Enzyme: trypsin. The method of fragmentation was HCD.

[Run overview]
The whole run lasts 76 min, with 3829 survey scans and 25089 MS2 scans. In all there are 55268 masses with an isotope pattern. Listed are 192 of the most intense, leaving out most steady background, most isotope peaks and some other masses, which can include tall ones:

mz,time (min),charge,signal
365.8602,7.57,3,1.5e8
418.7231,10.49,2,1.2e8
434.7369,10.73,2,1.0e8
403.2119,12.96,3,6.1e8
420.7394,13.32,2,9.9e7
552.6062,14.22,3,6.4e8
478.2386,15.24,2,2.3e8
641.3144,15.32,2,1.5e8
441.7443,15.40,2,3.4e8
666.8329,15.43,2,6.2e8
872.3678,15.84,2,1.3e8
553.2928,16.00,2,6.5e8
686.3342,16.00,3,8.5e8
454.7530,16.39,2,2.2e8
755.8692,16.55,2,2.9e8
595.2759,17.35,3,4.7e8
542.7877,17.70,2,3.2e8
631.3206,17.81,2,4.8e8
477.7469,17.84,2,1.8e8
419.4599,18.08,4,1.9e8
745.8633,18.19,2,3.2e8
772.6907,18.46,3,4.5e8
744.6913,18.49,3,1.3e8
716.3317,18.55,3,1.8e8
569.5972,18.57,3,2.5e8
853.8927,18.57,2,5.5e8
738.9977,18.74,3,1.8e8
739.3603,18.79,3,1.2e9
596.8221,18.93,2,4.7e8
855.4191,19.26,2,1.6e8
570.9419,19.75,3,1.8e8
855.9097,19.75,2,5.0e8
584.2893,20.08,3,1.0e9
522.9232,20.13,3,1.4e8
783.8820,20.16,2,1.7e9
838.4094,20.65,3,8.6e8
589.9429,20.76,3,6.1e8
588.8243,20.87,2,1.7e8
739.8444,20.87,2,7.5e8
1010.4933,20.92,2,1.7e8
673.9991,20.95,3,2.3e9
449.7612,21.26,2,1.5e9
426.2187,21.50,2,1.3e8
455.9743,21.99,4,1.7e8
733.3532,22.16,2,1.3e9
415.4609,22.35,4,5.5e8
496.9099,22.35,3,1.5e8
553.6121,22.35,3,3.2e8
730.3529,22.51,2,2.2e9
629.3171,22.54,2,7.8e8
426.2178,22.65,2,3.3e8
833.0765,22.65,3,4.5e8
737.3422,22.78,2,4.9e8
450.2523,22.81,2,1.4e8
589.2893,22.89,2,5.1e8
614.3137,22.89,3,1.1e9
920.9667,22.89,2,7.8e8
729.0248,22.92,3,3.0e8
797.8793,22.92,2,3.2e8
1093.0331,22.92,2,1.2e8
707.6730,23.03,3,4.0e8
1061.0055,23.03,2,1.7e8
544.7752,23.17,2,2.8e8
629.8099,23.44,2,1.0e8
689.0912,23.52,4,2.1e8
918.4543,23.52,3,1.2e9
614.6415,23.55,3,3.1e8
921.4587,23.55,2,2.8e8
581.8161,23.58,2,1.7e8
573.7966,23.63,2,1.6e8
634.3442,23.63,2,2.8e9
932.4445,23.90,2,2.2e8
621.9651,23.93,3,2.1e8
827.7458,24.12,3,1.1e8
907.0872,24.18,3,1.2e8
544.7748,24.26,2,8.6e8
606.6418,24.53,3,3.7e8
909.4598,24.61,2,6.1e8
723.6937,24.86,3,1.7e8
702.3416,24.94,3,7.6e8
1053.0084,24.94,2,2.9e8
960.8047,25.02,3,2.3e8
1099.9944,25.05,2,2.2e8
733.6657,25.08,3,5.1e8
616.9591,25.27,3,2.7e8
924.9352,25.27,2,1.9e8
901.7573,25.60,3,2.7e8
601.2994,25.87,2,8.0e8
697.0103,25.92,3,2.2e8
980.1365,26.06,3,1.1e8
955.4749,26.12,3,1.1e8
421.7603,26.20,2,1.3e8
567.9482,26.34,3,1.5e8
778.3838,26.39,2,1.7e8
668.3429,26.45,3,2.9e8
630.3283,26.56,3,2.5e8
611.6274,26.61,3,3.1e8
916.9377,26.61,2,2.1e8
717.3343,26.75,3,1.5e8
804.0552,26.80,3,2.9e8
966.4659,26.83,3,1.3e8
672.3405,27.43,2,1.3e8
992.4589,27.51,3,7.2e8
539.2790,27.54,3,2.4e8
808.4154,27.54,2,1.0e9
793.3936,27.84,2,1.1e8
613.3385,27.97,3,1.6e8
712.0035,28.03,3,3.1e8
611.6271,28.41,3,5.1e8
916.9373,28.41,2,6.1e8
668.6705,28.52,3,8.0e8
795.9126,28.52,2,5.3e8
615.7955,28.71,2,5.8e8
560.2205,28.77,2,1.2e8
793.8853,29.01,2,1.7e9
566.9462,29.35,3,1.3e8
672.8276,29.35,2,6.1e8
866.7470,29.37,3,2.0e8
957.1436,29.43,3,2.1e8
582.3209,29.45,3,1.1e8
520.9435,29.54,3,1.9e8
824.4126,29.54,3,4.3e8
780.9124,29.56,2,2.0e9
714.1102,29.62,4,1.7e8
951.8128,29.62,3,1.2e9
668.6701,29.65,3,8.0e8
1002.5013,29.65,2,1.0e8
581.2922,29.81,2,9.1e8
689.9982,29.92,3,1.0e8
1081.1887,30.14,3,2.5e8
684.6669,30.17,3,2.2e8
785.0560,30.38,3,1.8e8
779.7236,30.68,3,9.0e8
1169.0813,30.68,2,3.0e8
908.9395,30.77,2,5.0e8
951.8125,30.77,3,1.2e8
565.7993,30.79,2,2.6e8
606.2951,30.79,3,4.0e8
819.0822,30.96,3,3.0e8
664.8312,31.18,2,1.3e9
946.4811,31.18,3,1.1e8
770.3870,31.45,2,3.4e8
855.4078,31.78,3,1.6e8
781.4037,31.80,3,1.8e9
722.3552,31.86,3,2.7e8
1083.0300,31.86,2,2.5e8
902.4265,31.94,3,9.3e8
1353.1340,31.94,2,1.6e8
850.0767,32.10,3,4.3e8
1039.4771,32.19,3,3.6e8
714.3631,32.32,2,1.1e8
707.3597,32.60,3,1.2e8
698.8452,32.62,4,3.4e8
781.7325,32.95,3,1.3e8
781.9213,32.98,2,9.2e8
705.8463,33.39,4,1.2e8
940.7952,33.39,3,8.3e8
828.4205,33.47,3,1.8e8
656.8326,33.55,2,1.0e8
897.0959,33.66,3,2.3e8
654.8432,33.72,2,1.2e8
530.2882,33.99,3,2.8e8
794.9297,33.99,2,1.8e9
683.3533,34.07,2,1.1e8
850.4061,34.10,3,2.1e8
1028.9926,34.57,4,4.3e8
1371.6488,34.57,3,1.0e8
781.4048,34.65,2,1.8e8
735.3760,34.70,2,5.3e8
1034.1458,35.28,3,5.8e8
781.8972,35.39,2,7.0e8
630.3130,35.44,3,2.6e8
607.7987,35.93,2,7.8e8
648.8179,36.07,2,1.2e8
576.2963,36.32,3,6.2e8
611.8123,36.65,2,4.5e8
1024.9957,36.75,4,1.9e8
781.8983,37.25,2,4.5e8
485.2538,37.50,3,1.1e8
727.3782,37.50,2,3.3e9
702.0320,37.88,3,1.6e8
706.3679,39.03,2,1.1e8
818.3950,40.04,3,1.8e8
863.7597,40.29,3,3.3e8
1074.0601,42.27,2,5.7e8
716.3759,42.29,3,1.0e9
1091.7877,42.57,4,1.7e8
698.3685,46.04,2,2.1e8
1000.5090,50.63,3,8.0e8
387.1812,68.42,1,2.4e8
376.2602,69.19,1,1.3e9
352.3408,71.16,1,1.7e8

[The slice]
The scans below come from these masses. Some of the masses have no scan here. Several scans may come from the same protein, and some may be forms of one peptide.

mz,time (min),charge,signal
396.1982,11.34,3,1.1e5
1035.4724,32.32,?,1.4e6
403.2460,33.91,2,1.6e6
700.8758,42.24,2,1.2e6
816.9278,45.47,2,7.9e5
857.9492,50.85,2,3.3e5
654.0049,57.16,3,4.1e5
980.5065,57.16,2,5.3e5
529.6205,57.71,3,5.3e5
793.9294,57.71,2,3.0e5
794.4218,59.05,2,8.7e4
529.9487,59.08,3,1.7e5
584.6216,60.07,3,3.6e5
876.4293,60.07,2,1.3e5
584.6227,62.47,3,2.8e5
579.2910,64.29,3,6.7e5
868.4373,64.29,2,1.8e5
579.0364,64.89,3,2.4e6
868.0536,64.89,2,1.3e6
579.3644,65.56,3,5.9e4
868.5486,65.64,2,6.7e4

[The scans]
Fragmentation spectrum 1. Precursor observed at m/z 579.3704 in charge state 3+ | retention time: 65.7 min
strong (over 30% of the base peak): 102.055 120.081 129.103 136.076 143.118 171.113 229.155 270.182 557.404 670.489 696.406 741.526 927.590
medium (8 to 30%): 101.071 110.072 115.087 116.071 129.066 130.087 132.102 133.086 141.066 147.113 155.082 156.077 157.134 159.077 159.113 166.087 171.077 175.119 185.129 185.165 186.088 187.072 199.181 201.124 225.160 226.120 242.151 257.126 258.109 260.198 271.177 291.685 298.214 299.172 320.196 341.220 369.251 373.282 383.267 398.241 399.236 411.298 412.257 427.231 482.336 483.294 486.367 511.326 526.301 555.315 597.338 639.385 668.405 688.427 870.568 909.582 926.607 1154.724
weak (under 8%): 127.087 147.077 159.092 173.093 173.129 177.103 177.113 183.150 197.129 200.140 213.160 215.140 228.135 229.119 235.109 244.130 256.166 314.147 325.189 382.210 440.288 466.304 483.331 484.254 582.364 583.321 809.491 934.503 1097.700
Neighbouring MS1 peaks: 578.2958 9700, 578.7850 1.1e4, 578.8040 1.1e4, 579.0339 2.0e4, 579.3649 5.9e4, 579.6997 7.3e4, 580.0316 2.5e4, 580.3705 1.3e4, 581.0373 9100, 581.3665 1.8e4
Sequences that fit:
1. VAVLGAAGGIGQALALLLK selected as M+1: 0.45
2. VAVLGAAGGIGQ[Deamidated]ALALLLK: 0.45
Deamidation and a 13C precursor both add about 1 Da.
Fragment matches (first sequence): immonium Q at 101.071, y1-H2O at 129.103, y1-NH3 at 130.087, a2 at 143.118, y1 at 147.113, b2 at 171.113, internal AGG at 186.088, internal GGI at 228.135, internal LGA at 242.151, internal ALA at 256.166, internal GQA at 257.126, y2 at 260.198, b3 at 270.182, internal LAL at 298.214, internal IGQ at 299.172, internal AVLG at 341.220, internal ALAL at 369.251, y3 at 373.282, b4 at 383.267, internal LALL at 411.298, b5 at 440.288, a6 at 483.331, y4 at 486.367, b6 at 511.326, y5 at 557.404, b7 at 582.364, b8 at 639.385, y15-NH3^2 at 668.405, y6 at 670.489, b9 at 696.406, y7 at 741.526, b10 at 809.491, y9-NH3 at 909.582, y9 at 926.607

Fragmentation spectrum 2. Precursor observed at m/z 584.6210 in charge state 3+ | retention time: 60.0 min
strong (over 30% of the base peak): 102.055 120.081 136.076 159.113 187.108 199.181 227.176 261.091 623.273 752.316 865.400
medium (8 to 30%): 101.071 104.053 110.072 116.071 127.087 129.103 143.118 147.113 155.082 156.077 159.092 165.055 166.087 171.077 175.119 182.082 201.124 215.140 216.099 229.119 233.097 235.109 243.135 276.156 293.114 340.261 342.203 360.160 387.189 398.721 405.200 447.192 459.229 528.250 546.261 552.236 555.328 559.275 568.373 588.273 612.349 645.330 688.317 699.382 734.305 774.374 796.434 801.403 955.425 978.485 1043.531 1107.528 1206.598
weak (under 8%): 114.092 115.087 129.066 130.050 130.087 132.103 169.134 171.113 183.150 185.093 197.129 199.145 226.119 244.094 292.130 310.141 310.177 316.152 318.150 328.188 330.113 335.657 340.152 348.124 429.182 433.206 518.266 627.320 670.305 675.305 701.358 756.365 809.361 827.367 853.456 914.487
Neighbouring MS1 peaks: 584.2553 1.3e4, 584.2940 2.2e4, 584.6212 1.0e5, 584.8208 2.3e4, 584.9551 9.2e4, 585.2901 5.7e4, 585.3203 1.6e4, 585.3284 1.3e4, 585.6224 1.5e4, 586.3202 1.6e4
Sequences that fit:
1. SVMEVVELIEAM[Oxidation]EEK: 0.99
Fragment matches: immonium E at 102.055, immonium M at 104.053, y1-H2O at 129.103, y1-NH3 at 130.087, y1 at 147.113, a2 at 159.113, b2 at 187.108, y2 at 276.156, internal EVV-H2O at 310.177, b3 at 318.150, internal EVV at 328.188, internal EAM[Oxidation]-H2O at 330.113, internal VEL at 342.203, internal EAM[Oxidation] at 348.124, internal VME at 360.160, y3-H2O at 387.189, y3 at 405.200, b4-H2O at 429.182, y7^2 at 433.206, b4 at 447.192, internal VMEV at 459.229, a5 at 518.266, b5-H2O at 528.250, b5 at 546.261, y4 at 552.236, y5-CH4SO at 559.275, y5 at 623.273, b6-H2O at 627.320, b6 at 645.330, y6-CH4SO at 688.317, y6-H2O at 734.305, y6 at 752.316, b7-H2O at 756.365, b7 at 774.374, y7-CH4SO at 801.403, y7 at 865.400, y8-CH4SO at 914.487, y8 at 978.485, y9-CH4SO at 1043.531, y9 at 1107.528, y10 at 1206.598

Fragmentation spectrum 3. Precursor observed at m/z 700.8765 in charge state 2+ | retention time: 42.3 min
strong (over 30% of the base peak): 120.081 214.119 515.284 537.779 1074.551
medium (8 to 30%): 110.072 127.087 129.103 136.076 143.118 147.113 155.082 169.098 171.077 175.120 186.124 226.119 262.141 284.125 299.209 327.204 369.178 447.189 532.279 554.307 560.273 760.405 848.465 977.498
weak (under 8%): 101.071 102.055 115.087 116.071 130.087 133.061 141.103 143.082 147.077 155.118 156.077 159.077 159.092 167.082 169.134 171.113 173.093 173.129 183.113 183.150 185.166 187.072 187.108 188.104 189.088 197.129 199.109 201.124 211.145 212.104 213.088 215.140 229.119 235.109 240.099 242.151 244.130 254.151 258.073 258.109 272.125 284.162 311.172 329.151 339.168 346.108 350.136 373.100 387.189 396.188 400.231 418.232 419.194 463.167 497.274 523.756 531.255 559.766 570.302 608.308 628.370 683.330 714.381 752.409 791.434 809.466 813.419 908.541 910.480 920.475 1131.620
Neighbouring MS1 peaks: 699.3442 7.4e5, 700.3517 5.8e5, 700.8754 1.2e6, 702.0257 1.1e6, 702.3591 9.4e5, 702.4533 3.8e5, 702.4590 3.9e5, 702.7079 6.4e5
Sequences that fit:
1. GGVIPGEYIPGVDK: 0.99
Fragment matches: immonium E at 102.055, internal PG-CO at 127.087, y1-H2O at 129.103, y1-NH3 at 130.087, immonium Y at 136.076, y1 at 147.113, internal PG at 155.082, internal GE-CO at 159.077, internal IP-CO at 183.150, a3 at 186.124, internal GE at 187.072, internal IP at 211.145, b3 at 214.119, y2-H2O at 244.130, internal PGV at 254.151, y2 at 262.141, internal GVD at 272.125, internal PGE at 284.125, a4 at 299.209, b4 at 327.204, internal GEY at 350.136, internal PGVD at 369.178, y4 at 418.232, internal PGEY at 447.189, y5-H2O at 497.274, y5 at 515.284, y10^2 at 537.779, internal PGEYI at 560.273, y6 at 628.370, y7 at 791.434, y8 at 920.475, y9 at 977.498, y10 at 1074.551

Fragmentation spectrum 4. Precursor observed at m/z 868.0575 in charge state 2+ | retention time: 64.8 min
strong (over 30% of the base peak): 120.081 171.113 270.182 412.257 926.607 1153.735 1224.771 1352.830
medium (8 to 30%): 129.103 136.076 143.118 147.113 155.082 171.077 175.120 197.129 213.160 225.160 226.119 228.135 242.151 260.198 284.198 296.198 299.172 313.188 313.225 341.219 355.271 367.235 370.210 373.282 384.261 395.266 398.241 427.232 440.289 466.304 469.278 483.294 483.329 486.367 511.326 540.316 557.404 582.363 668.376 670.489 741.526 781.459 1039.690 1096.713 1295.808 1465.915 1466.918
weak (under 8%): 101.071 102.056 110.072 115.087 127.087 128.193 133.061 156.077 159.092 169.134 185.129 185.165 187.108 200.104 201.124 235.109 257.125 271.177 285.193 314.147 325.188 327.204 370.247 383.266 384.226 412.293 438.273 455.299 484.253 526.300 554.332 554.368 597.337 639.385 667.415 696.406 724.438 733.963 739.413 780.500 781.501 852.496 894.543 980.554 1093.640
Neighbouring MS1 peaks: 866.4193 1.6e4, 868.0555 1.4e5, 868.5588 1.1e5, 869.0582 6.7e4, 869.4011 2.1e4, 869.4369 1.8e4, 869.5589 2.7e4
Sequences that fit:
1. VAVLGAAGGIGQALALLLK: 0.90
Fragment matches: immonium Q at 101.071, y1-H2O at 129.103, a2 at 143.118, y1 at 147.113, b2 at 171.113, internal AL at 185.129, internal VL-CO at 185.165, internal QA at 200.104, internal VL at 213.160, internal GGI at 228.135, internal LGA at 242.151, internal GQA at 257.125, y2 at 260.198, b3 at 270.182, internal AVL at 284.198, internal IGQ at 299.172, internal QAL at 313.188, internal AVLG at 341.219, y3-H2O at 355.271, internal IGQA at 370.210, y3 at 373.282, b4 at 383.266, internal QALA at 384.226, a5 at 412.293, b5 at 440.289, y9-NH3^2 at 455.299, a6 at 483.329, y4 at 486.367, b6 at 511.326, a7 at 554.368, y5 at 557.404, b7 at 582.363, b8 at 639.385, y6 at 670.489, b9 at 696.406, y7 at 741.526, y9 at 926.607, y10 at 1039.690, y11 at 1096.713, y12 at 1153.735, y13 at 1224.771, y14 at 1295.808, y15 at 1352.830, y16 at 1465.915, y16+i at 1466.918

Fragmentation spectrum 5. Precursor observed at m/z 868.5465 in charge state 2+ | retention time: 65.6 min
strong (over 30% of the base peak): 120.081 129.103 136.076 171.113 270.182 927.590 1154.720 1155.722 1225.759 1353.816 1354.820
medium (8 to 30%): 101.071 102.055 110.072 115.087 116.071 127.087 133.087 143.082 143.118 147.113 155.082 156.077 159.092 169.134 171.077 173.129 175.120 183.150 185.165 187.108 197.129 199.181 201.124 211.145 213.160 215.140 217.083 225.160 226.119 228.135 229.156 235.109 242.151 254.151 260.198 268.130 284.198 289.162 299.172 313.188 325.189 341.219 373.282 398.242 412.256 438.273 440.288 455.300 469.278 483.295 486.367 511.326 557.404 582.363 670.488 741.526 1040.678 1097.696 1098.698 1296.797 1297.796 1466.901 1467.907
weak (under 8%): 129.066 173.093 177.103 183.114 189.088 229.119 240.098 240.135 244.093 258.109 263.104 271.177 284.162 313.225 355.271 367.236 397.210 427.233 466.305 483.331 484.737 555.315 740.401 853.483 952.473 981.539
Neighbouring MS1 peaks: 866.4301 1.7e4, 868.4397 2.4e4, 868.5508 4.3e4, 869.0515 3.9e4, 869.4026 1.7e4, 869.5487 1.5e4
Relative to scan 4, this peptide measures about 0.98 Da heavier. The peaks in common include that scan's b7, y1, y2, y3, y4, y5, y6 and y7. Moved by the same mass: scan 4's y9 to 927.590, y10 to 1040.678, y11 to 1097.696, y12 to 1154.720, y13 to 1225.759.
Sequences that fit:
1. VAVLGAAGGIGQ[Deamidated]ALALLLK: 0.98
Fragment matches: y1-H2O at 129.103, a2 at 143.118, y1 at 147.113, b2 at 171.113, internal GGI at 228.135, internal LGA at 242.151, internal GQ[Deamidated]A at 258.109, y2 at 260.198, b3 at 270.182, internal AVL at 284.198, internal AGGI at 299.172, internal LGAA at 313.188, internal AVLG at 341.219, y3-H2O at 355.271, y3 at 373.282, b5 at 440.288, a6 at 483.331, y4 at 486.367, b6 at 511.326, y5 at 557.404, b7 at 582.363, y6 at 670.488, y7 at 741.526, y9 at 927.590, y10 at 1040.678, y11 at 1097.696, y11+i at 1098.698, y12 at 1154.720, y12+i at 1155.722, y13 at 1225.759, y14 at 1296.797, y14+i at 1297.796, y15 at 1353.816, y15+i at 1354.820, y16 at 1466.901, y16+i at 1467.907

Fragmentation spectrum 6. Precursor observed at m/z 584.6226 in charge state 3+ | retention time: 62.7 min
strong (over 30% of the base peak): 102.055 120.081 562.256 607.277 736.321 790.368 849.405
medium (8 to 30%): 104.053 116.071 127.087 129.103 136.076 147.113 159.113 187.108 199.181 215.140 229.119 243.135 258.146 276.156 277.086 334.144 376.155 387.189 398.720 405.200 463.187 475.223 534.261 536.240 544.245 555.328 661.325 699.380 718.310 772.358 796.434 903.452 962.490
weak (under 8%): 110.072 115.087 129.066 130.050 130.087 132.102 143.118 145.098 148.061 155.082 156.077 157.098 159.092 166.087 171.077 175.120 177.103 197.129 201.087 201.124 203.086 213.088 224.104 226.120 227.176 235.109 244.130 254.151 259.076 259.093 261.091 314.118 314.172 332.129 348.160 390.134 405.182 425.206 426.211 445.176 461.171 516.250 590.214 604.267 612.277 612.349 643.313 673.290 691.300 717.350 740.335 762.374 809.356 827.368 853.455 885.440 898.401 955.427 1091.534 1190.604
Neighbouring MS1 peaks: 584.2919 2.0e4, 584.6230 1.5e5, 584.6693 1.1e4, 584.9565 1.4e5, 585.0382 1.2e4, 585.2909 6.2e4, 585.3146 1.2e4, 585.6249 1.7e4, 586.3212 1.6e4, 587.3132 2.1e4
The same precursor as scan 2, but 3 min later. A modification may sit on another residue here, which would move the fragments between the two sites. Recurring here: scan 2's b2, y1, y2 and y3.
Sequences that fit:
1. SVM[Oxidation]EVVELIEAMEEK: 0.99
Fragment matches: immonium E at 102.055, immonium M at 104.053, y1-H2O at 129.103, y1-NH3 at 130.087, y1 at 147.113, a2 at 159.113, b2 at 187.108, internal LI-CO at 199.181, internal EA at 201.087, internal EV-CO at 201.124, internal AM at 203.086, internal EL-CO at 215.140, internal LI at 227.176, internal EV at 229.119, internal EL at 243.135, y2-H2O at 258.146, internal M[Oxidation]E-H2O at 259.076, internal EE at 259.093, internal ME at 261.091, y2 at 276.156, internal M[Oxidation]E at 277.086, internal EAM-H2O at 314.118, internal IEA at 314.172, internal EAM at 332.129, b3 at 334.144, internal VM[Oxidation]E at 376.155, y3-H2O at 387.189, internal MEE at 390.134, y3 at 405.200, y7^2 at 425.206, b4-H2O at 445.176, internal EAME at 461.171, b4 at 463.187, internal VM[Oxidation]EV at 475.223, a5 at 534.261, y4 at 536.240, b5-H2O at 544.245, b5 at 562.256, y5 at 607.277, b6-H2O at 643.313, b6 at 661.325, y6-H2O at 718.310, y6 at 736.321, a7 at 762.374, b7-H2O at 772.358, b7 at 790.368, y7 at 849.405, b8-H2O at 885.440, b8 at 903.452, y8 at 962.490, y9 at 1091.534, y10 at 1190.604

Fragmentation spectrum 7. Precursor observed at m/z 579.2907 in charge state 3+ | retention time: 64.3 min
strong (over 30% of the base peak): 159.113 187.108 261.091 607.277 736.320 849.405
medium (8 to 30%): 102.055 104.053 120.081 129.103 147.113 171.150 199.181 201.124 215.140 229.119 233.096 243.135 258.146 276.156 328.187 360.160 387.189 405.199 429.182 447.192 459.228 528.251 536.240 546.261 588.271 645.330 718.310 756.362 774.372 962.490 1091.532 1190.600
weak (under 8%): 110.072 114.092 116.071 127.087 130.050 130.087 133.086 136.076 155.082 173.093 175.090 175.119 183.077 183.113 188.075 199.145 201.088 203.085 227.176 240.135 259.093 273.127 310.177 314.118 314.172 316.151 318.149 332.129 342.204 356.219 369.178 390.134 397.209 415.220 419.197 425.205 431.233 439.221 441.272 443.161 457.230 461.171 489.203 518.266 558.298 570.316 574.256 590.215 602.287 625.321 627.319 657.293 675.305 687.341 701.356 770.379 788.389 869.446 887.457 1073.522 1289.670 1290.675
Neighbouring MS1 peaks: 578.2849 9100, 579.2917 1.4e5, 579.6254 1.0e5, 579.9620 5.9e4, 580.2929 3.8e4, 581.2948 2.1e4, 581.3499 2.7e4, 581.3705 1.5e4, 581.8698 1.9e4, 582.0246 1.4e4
Relative to scan 2, the neutral mass is about 15.99 Da lighter. Recurring here: scan 2's b3, b4, b5, b6, b7, y1, y2 and y3. Shifted by that mass, divided by the ion's charge: scan 2's y4 to 536.240, y5 to 607.277, y6 to 736.320, y7 to 849.405, y7^2 to 425.205.
Sequences that fit:
1. SVMEVVELIEAMEEK: 0.99
Fragment matches: immonium E at 102.055, immonium M at 104.053, y1-H2O at 129.103, y1-NH3 at 130.087, y1 at 147.113, a2 at 159.113, internal VV-CO at 171.150, internal EA-CO at 173.093, internal AM-CO at 175.090, internal EA-H2O at 183.077, b2 at 187.108, internal VV at 199.145, internal LI-CO at 199.181, internal EA at 201.088, internal EV-CO at 201.124, internal AM at 203.085, internal EL-CO at 215.140, internal LI at 227.176, internal EV at 229.119, internal ME-CO at 233.096, internal EL at 243.135, y2-H2O at 258.146, internal EE at 259.093, internal ME at 261.091, y2 at 276.156, internal EVV-H2O at 310.177, internal EAM-H2O at 314.118, internal IEA at 314.172, b3 at 318.149, internal EVV at 328.187, internal EAM at 332.129, internal VEL at 342.204, internal ELI at 356.219, internal VME at 360.160, y3-H2O at 387.189, internal MEE at 390.134, y3 at 405.199, a4 at 419.197, y7^2 at 425.205, b4-H2O at 429.182, internal VVEL at 441.272, b4 at 447.192, internal EVVE at 457.230, internal VMEV at 459.228, internal EAME at 461.171, a5 at 518.266, b5-H2O at 528.251, y4 at 536.240, b5 at 546.261, y5 at 607.277, b6-H2O at 627.319, b6 at 645.330, y6-H2O at 718.310, y6 at 736.320, b7-H2O at 756.362, b7 at 774.372, y7 at 849.405, b8-H2O at 869.446, b8 at 887.457, y8 at 962.490, y9-H2O at 1073.522, y9 at 1091.532, y10 at 1190.600, y11 at 1289.670, y11+i at 1290.675

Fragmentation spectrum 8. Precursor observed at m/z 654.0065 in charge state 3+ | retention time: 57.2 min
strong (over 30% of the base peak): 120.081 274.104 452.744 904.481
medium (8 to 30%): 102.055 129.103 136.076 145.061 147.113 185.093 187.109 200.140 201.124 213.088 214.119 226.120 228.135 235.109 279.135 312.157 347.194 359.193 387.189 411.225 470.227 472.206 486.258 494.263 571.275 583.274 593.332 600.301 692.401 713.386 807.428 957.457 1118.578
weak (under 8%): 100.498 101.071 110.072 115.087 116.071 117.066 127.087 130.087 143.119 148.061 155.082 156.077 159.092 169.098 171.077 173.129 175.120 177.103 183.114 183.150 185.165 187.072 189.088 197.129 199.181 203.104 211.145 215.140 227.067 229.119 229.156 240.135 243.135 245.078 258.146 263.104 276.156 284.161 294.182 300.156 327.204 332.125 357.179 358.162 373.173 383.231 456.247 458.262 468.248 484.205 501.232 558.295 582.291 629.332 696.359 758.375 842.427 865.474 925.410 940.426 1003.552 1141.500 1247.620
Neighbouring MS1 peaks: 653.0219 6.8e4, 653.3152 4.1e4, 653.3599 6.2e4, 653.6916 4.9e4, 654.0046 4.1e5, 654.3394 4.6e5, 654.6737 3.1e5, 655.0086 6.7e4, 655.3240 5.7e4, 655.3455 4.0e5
Sequences that fit:
1. SGEIVNIEDVPDVVFAEK: 0.99
Fragment matches: immonium E at 102.055, a2 at 117.066, immonium F at 120.081, y1-H2O at 129.103, y1-NH3 at 130.087, b2 at 145.061, y1 at 147.113, internal PD-CO at 185.093, internal GE at 187.072, internal VP at 197.129, internal NI-CO at 200.140, internal PD at 213.088, internal VN at 214.119, internal EI-CO at 215.140, internal ED-H2O at 227.067, internal NI at 228.135, internal EI at 243.135, internal ED at 245.078, y2-H2O at 258.146, b3 at 274.104, y2 at 276.156, internal GEI at 300.156, internal DVP at 312.157, internal IVN at 327.204, y3 at 347.194, internal NIE at 357.179, internal IED at 358.162, a4 at 359.193, b4 at 387.189, internal VPDV at 411.225, y8^2 at 452.744, internal EIVN at 456.247, a5 at 458.262, b5-H2O at 468.248, internal NIED at 472.206, b5 at 486.258, y4 at 494.263, internal PDVVF at 558.295, b6-H2O at 582.291, b6-NH3 at 583.274, y5 at 593.332, b6 at 600.301, internal PDVVFA at 629.332, y6 at 692.401, b7-NH3 at 696.359, b7 at 713.386, y7 at 807.428, b8 at 842.427, y8 at 904.481, b9-NH3 at 940.426, b9 at 957.457, y9 at 1003.552, y10 at 1118.578, y11 at 1247.620

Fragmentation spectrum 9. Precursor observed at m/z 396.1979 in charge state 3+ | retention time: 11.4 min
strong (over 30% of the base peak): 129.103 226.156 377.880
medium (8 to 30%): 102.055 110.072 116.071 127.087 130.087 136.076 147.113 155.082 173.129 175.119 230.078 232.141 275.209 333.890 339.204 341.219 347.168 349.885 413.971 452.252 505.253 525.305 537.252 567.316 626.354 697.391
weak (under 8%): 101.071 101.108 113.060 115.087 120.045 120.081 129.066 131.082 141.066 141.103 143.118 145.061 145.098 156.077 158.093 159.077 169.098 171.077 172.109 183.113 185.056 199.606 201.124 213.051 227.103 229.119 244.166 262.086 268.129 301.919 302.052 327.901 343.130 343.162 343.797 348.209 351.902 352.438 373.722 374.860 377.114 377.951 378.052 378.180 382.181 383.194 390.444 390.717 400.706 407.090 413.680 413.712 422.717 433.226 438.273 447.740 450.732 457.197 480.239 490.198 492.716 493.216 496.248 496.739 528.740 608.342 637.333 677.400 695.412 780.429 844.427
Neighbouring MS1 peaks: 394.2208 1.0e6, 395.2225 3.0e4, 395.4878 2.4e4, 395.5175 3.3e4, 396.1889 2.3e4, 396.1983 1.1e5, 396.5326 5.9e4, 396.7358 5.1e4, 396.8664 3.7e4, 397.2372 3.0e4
Sequences that fit:
1. IDNM[Oxidation]ATSYKK: 0.99
Fragment matches: immonium K at 101.108, y1-H2O at 129.103, y1-NH3 at 130.087, immonium Y at 136.076, y1 at 147.113, a2 at 201.124, b2 at 229.119, y2 at 275.209, b3 at 343.162, y7-CH4SO^2 at 390.717, y7-H2O^2 at 413.712, y7^2 at 422.717, y3 at 438.273, b4 at 490.198, y9-CH4SO^2 at 505.253, y4 at 525.305, y9-NH3^2 at 528.740, y9^2 at 537.252, y5-H2O at 608.342, y5 at 626.354, y6 at 697.391, y7-CH4SO at 780.429, y7 at 844.427

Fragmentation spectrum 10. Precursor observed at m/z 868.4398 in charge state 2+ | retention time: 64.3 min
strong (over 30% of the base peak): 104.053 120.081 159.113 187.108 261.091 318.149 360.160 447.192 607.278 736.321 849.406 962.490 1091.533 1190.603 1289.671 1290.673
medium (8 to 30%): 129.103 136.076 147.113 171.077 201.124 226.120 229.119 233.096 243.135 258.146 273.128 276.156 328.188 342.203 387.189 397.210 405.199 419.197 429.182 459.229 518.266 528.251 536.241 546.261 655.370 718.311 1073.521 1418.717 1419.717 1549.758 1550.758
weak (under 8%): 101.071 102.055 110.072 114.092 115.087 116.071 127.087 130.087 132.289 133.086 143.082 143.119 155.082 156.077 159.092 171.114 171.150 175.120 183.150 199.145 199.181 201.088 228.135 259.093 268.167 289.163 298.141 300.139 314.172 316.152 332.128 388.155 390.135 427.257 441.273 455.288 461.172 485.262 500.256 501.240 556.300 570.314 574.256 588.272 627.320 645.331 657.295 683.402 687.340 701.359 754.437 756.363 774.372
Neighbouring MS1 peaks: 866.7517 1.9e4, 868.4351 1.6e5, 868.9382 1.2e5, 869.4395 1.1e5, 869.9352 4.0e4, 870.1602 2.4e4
Same neutral mass as scan 7, at another charge and at about the same time. Shared peaks include that scan's y4, y5, y6, y7, y8, y9, y10 and y11.
Sequences that fit:
1. SVMEVVELIEAMEEK: 0.90
Fragment matches: immonium E at 102.055, immonium M at 104.053, y1-H2O at 129.103, y1-NH3 at 130.087, y1 at 147.113, a2 at 159.113, internal VV-CO at 171.150, b2 at 187.108, internal VV at 199.145, internal EA at 201.088, internal EV-CO at 201.124, internal EV at 229.119, internal ME-CO at 233.096, internal EL at 243.135, y2-H2O at 258.146, internal EE at 259.093, internal ME at 261.091, y2 at 276.156, b3-H2O at 300.139, internal IEA at 314.172, b3 at 318.149, internal EVV at 328.188, internal EAM at 332.128, internal VEL at 342.203, internal VME at 360.160, y3-H2O at 387.189, internal MEE at 390.135, y3 at 405.199, a4 at 419.197, internal LIEA at 427.257, b4-H2O at 429.182, internal VVEL at 441.273, b4 at 447.192, internal VELI at 455.288, internal VMEV at 459.229, internal EAME at 461.172, internal ELIE at 485.262, a5 at 518.266, b5-H2O at 528.251, y4 at 536.241, b5 at 546.261, y5 at 607.278, b6-H2O at 627.320, b6 at 645.331, y6-H2O at 718.311, y6 at 736.321, b7-H2O at 756.363, b7 at 774.372, y7 at 849.406, y8 at 962.490, y9-H2O at 1073.521, y9 at 1091.533, y10 at 1190.603, y11 at 1289.671, y11+i at 1290.673, y12 at 1418.717, y12+i at 1419.717, y13 at 1549.758, y13+i at 1550.758

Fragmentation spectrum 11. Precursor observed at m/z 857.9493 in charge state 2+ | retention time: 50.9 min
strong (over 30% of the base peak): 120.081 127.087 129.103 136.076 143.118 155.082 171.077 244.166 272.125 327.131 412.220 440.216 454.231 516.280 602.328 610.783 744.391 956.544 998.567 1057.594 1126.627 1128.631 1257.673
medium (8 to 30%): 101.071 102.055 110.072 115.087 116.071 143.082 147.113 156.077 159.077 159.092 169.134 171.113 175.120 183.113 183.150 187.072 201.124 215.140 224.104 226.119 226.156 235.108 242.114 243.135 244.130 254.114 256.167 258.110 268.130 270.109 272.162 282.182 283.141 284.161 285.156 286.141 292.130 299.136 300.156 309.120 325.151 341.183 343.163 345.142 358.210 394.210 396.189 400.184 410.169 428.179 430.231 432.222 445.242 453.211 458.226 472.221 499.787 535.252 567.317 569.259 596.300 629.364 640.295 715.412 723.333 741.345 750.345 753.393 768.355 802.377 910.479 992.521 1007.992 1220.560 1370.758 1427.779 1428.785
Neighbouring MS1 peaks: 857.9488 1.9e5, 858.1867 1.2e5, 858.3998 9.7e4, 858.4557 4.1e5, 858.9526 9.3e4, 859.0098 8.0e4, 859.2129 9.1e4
Sequences that fit:
1. EGTGLEATVLDIASNPK: 0.99
Fragment matches: a1 at 102.055, y1-H2O at 129.103, y1 at 147.113, a2 at 159.077, b2 at 187.072, y2-H2O at 226.156, y2 at 244.166, b3-H2O at 270.109, internal TGL at 272.162, internal SNP at 299.136, internal GLE at 300.156, b4-H2O at 327.131, y3-NH3 at 341.183, b4 at 345.142, y3 at 358.210, a5 at 430.231, b5-H2O at 440.216, y4 at 445.242, b5 at 458.226, y5 at 516.280, b6-H2O at 569.259, y6 at 629.364, b7-H2O at 640.295, b8-H2O at 741.345, y7 at 744.391, y9 at 956.544, y10 at 1057.594, y11 at 1128.631, y12 at 1257.673, y13 at 1370.758, y14 at 1427.779, y14+i at 1428.785

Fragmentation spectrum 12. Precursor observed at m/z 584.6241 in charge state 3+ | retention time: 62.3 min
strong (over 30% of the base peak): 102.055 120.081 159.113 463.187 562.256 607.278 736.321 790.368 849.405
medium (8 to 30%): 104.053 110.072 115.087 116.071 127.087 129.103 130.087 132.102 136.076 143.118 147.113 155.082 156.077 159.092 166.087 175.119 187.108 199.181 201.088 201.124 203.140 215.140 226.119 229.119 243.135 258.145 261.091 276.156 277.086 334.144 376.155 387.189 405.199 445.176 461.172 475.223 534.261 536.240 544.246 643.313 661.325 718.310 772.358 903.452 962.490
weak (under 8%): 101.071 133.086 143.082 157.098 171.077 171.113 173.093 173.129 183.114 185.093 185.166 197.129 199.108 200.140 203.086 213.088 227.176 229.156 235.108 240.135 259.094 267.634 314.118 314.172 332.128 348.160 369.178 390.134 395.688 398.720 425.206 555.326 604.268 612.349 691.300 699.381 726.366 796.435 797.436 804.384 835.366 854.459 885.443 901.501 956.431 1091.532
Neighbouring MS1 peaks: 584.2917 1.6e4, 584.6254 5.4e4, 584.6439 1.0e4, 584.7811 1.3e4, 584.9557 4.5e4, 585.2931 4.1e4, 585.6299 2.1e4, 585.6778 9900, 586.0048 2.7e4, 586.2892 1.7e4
Same precursor as scan 6 and at about the same time. The peaks in common include that scan's y3, y4, y5, y6, y7, y7^2, y8 and y9.
Sequences that fit:
1. SVM[Oxidation]EVVELIEAMEEK: 0.99
Fragment matches: immonium E at 102.055, immonium M at 104.053, y1-H2O at 129.103, y1-NH3 at 130.087, y1 at 147.113, a2 at 159.113, internal EA-CO at 173.093, b2 at 187.108, internal LI-CO at 199.181, internal EA at 201.088, internal EV-CO at 201.124, internal AM at 203.086, internal EL-CO at 215.140, internal LI at 227.176, internal EV at 229.119, internal EL at 243.135, y2-H2O at 258.145, internal EE at 259.094, internal ME at 261.091, y2 at 276.156, internal M[Oxidation]E at 277.086, internal EAM-H2O at 314.118, internal IEA at 314.172, internal EAM at 332.128, b3 at 334.144, internal VM[Oxidation]E at 376.155, y3-H2O at 387.189, internal MEE at 390.134, y3 at 405.199, y7^2 at 425.206, b4-H2O at 445.176, internal EAME at 461.172, b4 at 463.187, internal VM[Oxidation]EV at 475.223, a5 at 534.261, y4 at 536.240, b5-H2O at 544.246, b5 at 562.256, y5 at 607.278, b6-H2O at 643.313, b6 at 661.325, y6-H2O at 718.310, b7-CH4SO at 726.366, y6 at 736.321, b7-H2O at 772.358, b7 at 790.368, y7 at 849.405, b8-H2O at 885.443, b8 at 903.452, y8 at 962.490, y9 at 1091.532

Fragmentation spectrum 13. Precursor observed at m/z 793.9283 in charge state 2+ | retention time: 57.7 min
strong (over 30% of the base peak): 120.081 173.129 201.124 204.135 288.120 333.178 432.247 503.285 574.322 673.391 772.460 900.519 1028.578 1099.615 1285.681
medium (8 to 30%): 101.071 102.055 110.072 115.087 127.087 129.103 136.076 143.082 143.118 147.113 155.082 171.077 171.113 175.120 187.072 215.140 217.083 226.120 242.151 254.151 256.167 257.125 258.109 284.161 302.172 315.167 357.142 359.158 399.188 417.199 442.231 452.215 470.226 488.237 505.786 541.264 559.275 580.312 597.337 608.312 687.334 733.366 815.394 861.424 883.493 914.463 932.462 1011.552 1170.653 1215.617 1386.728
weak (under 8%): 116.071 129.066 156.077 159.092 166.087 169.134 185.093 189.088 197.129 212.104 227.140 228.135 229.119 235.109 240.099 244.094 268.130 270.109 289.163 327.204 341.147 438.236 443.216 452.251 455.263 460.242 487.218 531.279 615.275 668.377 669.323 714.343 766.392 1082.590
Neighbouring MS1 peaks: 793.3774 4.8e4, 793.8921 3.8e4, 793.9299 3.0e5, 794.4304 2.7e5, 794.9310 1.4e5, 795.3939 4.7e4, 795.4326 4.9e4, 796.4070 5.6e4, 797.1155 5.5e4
Sequences that fit:
1. SLTDAAQQVVAAVEGK: 0.99
Fragment matches: immonium Q at 101.071, immonium E at 102.055, internal AA-CO at 115.087, y1-H2O at 129.103, internal AA at 143.082, internal VA-CO at 143.118, y1 at 147.113, internal VA at 171.113, a2 at 173.129, internal DA at 187.072, internal TD-CO at 189.088, internal LT-H2O at 197.129, b2 at 201.124, y2 at 204.135, internal LT at 215.140, internal TD at 217.083, internal QV at 228.135, internal VE at 229.119, internal VAA at 242.151, internal QQ at 257.125, internal DAA at 258.109, internal TDA-H2O at 270.109, b3-H2O at 284.161, internal TDA at 288.120, b3 at 302.172, y3-H2O at 315.167, internal QVV at 327.204, y3 at 333.178, internal TDAA at 359.158, b4-H2O at 399.188, b4 at 417.199, y4 at 432.247, internal QQVV at 455.263, a5 at 460.242, b5-H2O at 470.226, b5 at 488.237, y5 at 503.285, y10-H2O^2 at 505.786, a6 at 531.279, b6-H2O at 541.264, b6 at 559.275, y6 at 574.322, b7-H2O at 669.323, y7 at 673.391, b7 at 687.334, y8 at 772.460, b8 at 815.394, y9-NH3 at 883.493, y9 at 900.519, b9 at 914.463, y10-NH3 at 1011.552, y10 at 1028.578, y11-NH3 at 1082.590, y11 at 1099.615, y12 at 1170.653, y13 at 1285.681, y14 at 1386.728

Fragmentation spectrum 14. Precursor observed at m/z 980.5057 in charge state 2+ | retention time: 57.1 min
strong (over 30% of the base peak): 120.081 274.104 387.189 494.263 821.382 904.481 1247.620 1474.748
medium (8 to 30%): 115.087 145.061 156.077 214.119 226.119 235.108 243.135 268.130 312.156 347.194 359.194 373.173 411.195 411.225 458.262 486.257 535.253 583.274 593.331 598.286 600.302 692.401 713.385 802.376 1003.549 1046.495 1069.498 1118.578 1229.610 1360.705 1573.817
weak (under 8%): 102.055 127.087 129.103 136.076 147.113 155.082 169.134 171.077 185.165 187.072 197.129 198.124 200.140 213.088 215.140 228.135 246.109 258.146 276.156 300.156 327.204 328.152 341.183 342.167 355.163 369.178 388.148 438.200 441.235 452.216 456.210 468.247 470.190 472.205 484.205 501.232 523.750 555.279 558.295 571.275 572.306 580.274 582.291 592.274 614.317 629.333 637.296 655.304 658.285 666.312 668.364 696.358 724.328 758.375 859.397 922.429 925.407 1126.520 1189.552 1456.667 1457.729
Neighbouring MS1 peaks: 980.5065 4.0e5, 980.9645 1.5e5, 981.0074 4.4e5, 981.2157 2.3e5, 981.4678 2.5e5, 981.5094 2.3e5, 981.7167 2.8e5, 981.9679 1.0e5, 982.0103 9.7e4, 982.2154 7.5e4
Same neutral mass as scan 8, in a different charge state and at about the same time. Recurring here: that scan's y3, y4, y5, y6, y8, y9, y10 and y11.
Sequences that fit:
1. SGEIVNIEDVPDVVFAEK: 0.99
Fragment matches: immonium E at 102.055, immonium F at 120.081, y1-H2O at 129.103, b2 at 145.061, y1 at 147.113, internal VP-CO at 169.134, internal GE at 187.072, internal VP at 197.129, internal NI-CO at 200.140, internal PD at 213.088, internal VN at 214.119, internal EI-CO at 215.140, internal NI at 228.135, internal EI at 243.135, a3 at 246.109, y2-H2O at 258.146, b3 at 274.104, y2 at 276.156, internal GEI at 300.156, internal DVP at 312.156, internal IVN at 327.204, y3 at 347.194, a4 at 359.194, b4-H2O at 369.178, b4 at 387.189, internal VPDV at 411.225, a5 at 458.262, b5-H2O at 468.247, internal NIED at 472.205, b5 at 486.257, y4 at 494.263, internal PDVVF at 558.295, a6 at 572.306, b6-H2O at 582.291, b6-NH3 at 583.274, y5 at 593.331, b6 at 600.302, internal PDVVFA at 629.333, y6 at 692.401, b7-NH3 at 696.358, b7 at 713.385, y8 at 904.481, y9 at 1003.549, y10 at 1118.578, y11-H2O at 1229.610, y11 at 1247.620, y12 at 1360.705, y13-NH3 at 1457.729, y13 at 1474.748, y14 at 1573.817

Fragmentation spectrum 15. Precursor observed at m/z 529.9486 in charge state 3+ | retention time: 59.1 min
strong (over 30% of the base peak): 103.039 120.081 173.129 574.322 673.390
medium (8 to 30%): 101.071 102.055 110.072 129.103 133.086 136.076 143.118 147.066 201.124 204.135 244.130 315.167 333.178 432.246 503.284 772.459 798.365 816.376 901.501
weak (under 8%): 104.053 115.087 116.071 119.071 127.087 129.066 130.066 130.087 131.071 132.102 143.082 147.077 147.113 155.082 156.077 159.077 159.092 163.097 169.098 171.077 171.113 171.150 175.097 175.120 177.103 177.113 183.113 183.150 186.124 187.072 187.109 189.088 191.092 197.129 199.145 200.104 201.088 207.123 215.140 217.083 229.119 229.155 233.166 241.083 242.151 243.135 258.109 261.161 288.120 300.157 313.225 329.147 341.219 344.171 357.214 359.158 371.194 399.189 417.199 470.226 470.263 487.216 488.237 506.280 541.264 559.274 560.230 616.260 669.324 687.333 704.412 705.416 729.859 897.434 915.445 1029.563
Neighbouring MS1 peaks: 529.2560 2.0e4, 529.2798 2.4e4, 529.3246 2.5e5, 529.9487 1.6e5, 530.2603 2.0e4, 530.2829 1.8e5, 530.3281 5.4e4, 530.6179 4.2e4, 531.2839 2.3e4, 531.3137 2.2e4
Compared with scan 13, the neutral mass is about 0.98 Da heavier. Recurring here: that scan's y1, y2, y3, y4, y5, y6, y7 and y8. Moved by the same mass: scan 13's b8 to 816.376, b9 to 915.445, y9 to 901.501, y10 to 1029.563.
Sequences that fit:
1. SLTDAAQQ[Deamidated]VVAAVEGK: 0.99
Fragment matches: immonium Q at 101.071, immonium E at 102.055, internal AA-CO at 115.087, y1-H2O at 129.103, y1-NH3 at 130.087, internal AA at 143.082, internal VA-CO at 143.118, y1 at 147.113, internal DA-CO at 159.077, internal VA at 171.113, internal VV-CO at 171.150, a2 at 173.129, b2-H2O at 183.113, y2-H2O at 186.124, internal DA at 187.072, y2-NH3 at 187.109, internal TD-CO at 189.088, internal LT-H2O at 197.129, internal VV at 199.145, internal AQ at 200.104, b2 at 201.124, y2 at 204.135, internal LT at 215.140, internal TD at 217.083, internal Q[Deamidated]V at 229.119, internal VAA at 242.151, internal QQ[Deamidated] at 258.109, internal TDA at 288.120, internal AVE at 300.157, y3-H2O at 315.167, internal AQQ[Deamidated] at 329.147, y3 at 333.178, internal VVAA at 341.219, internal TDAA at 359.158, internal AAVE at 371.194, b4-H2O at 399.189, b4 at 417.199, y4 at 432.246, b5-H2O at 470.226, b5 at 488.237, y5 at 503.284, y10-H2O^2 at 506.280, b6-H2O at 541.264, b6 at 559.274, y6 at 574.322, b7-H2O at 669.324, y7 at 673.390, b7 at 687.333, y8 at 772.459, b8-H2O at 798.365, b8 at 816.376, b9-H2O at 897.434, y9 at 901.501, b9 at 915.445, y10 at 1029.563

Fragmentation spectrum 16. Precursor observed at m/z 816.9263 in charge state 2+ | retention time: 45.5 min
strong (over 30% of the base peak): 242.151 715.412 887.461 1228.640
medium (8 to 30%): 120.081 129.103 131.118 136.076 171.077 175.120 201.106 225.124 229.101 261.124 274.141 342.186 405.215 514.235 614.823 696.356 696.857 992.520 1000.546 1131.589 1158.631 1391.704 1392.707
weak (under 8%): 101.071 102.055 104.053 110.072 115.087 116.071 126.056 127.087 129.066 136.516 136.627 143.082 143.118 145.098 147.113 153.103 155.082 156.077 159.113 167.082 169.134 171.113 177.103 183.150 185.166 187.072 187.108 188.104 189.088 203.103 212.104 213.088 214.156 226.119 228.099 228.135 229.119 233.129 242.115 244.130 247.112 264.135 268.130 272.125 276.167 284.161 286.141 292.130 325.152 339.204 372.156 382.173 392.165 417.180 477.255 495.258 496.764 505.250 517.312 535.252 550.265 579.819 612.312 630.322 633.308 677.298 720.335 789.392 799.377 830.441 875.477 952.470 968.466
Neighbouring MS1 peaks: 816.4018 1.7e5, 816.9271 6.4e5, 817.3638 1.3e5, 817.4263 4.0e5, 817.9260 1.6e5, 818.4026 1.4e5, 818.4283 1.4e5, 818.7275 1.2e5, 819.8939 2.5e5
Sequences that fit:
1. IQYPMIGDPTGAITR: 0.99
Fragment matches: immonium Q at 101.071, immonium M at 104.053, internal GA at 129.066, immonium Y at 136.076, internal IG-CO at 143.118, internal IG at 171.113, y1 at 175.120, internal PM-CO at 201.106, internal DP at 213.088, a2 at 214.156, b2-NH3 at 225.124, internal PM at 229.101, internal YP-CO at 233.129, b2 at 242.151, internal YP at 261.124, internal QY-CO at 264.135, y2 at 276.167, internal IGD at 286.141, internal QY at 292.130, internal PMI at 342.186, internal YPM at 392.165, b3 at 405.215, internal MIGD at 417.180, internal YPMI at 505.250, internal PMIGD at 514.235, y5 at 517.312, y12^2 at 614.823, b5 at 633.308, y13^2 at 696.356, y13^2+i at 696.857, y7 at 715.412, y8 at 830.441, y9 at 887.461, y10 at 1000.546, y11 at 1131.589, y12 at 1228.640, y13 at 1391.704, y13+i at 1392.707

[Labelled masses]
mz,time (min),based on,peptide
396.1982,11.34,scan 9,IDNM[Oxidation]ATSYKK
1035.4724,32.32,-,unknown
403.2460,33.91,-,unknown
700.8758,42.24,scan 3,GGVIPGEYIPGVDK
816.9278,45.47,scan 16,IQYPMIGDPTGAITR
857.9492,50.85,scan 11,EGTGLEATVLDIASNPK
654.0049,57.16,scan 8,SGEIVNIEDVPDVVFAEK
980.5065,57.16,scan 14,SGEIVNIEDVPDVVFAEK
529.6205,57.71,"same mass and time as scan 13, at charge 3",SLTDAAQQVVAAVEGK
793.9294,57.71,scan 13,SLTDAAQQVVAAVEGK
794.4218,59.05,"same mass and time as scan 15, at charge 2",SLTDAAQQ[Deamidated]VVAAVEGK
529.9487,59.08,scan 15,SLTDAAQQ[Deamidated]VVAAVEGK
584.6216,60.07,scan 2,SVMEVVELIEAM[Oxidation]EEK
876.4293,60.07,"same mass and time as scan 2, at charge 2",SVMEVVELIEAM[Oxidation]EEK
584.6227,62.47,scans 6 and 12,SVM[Oxidation]EVVELIEAMEEK
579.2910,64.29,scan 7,SVMEVVELIEAMEEK
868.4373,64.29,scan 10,SVMEVVELIEAMEEK
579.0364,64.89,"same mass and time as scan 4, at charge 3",VAVLGAAGGIGQALALLLK
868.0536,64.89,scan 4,VAVLGAAGGIGQALALLLK
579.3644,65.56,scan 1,VAVLGAAGGIGQALALLLK selected as M+1 (uncertain)
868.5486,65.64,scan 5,VAVLGAAGGIGQ[Deamidated]ALALLLK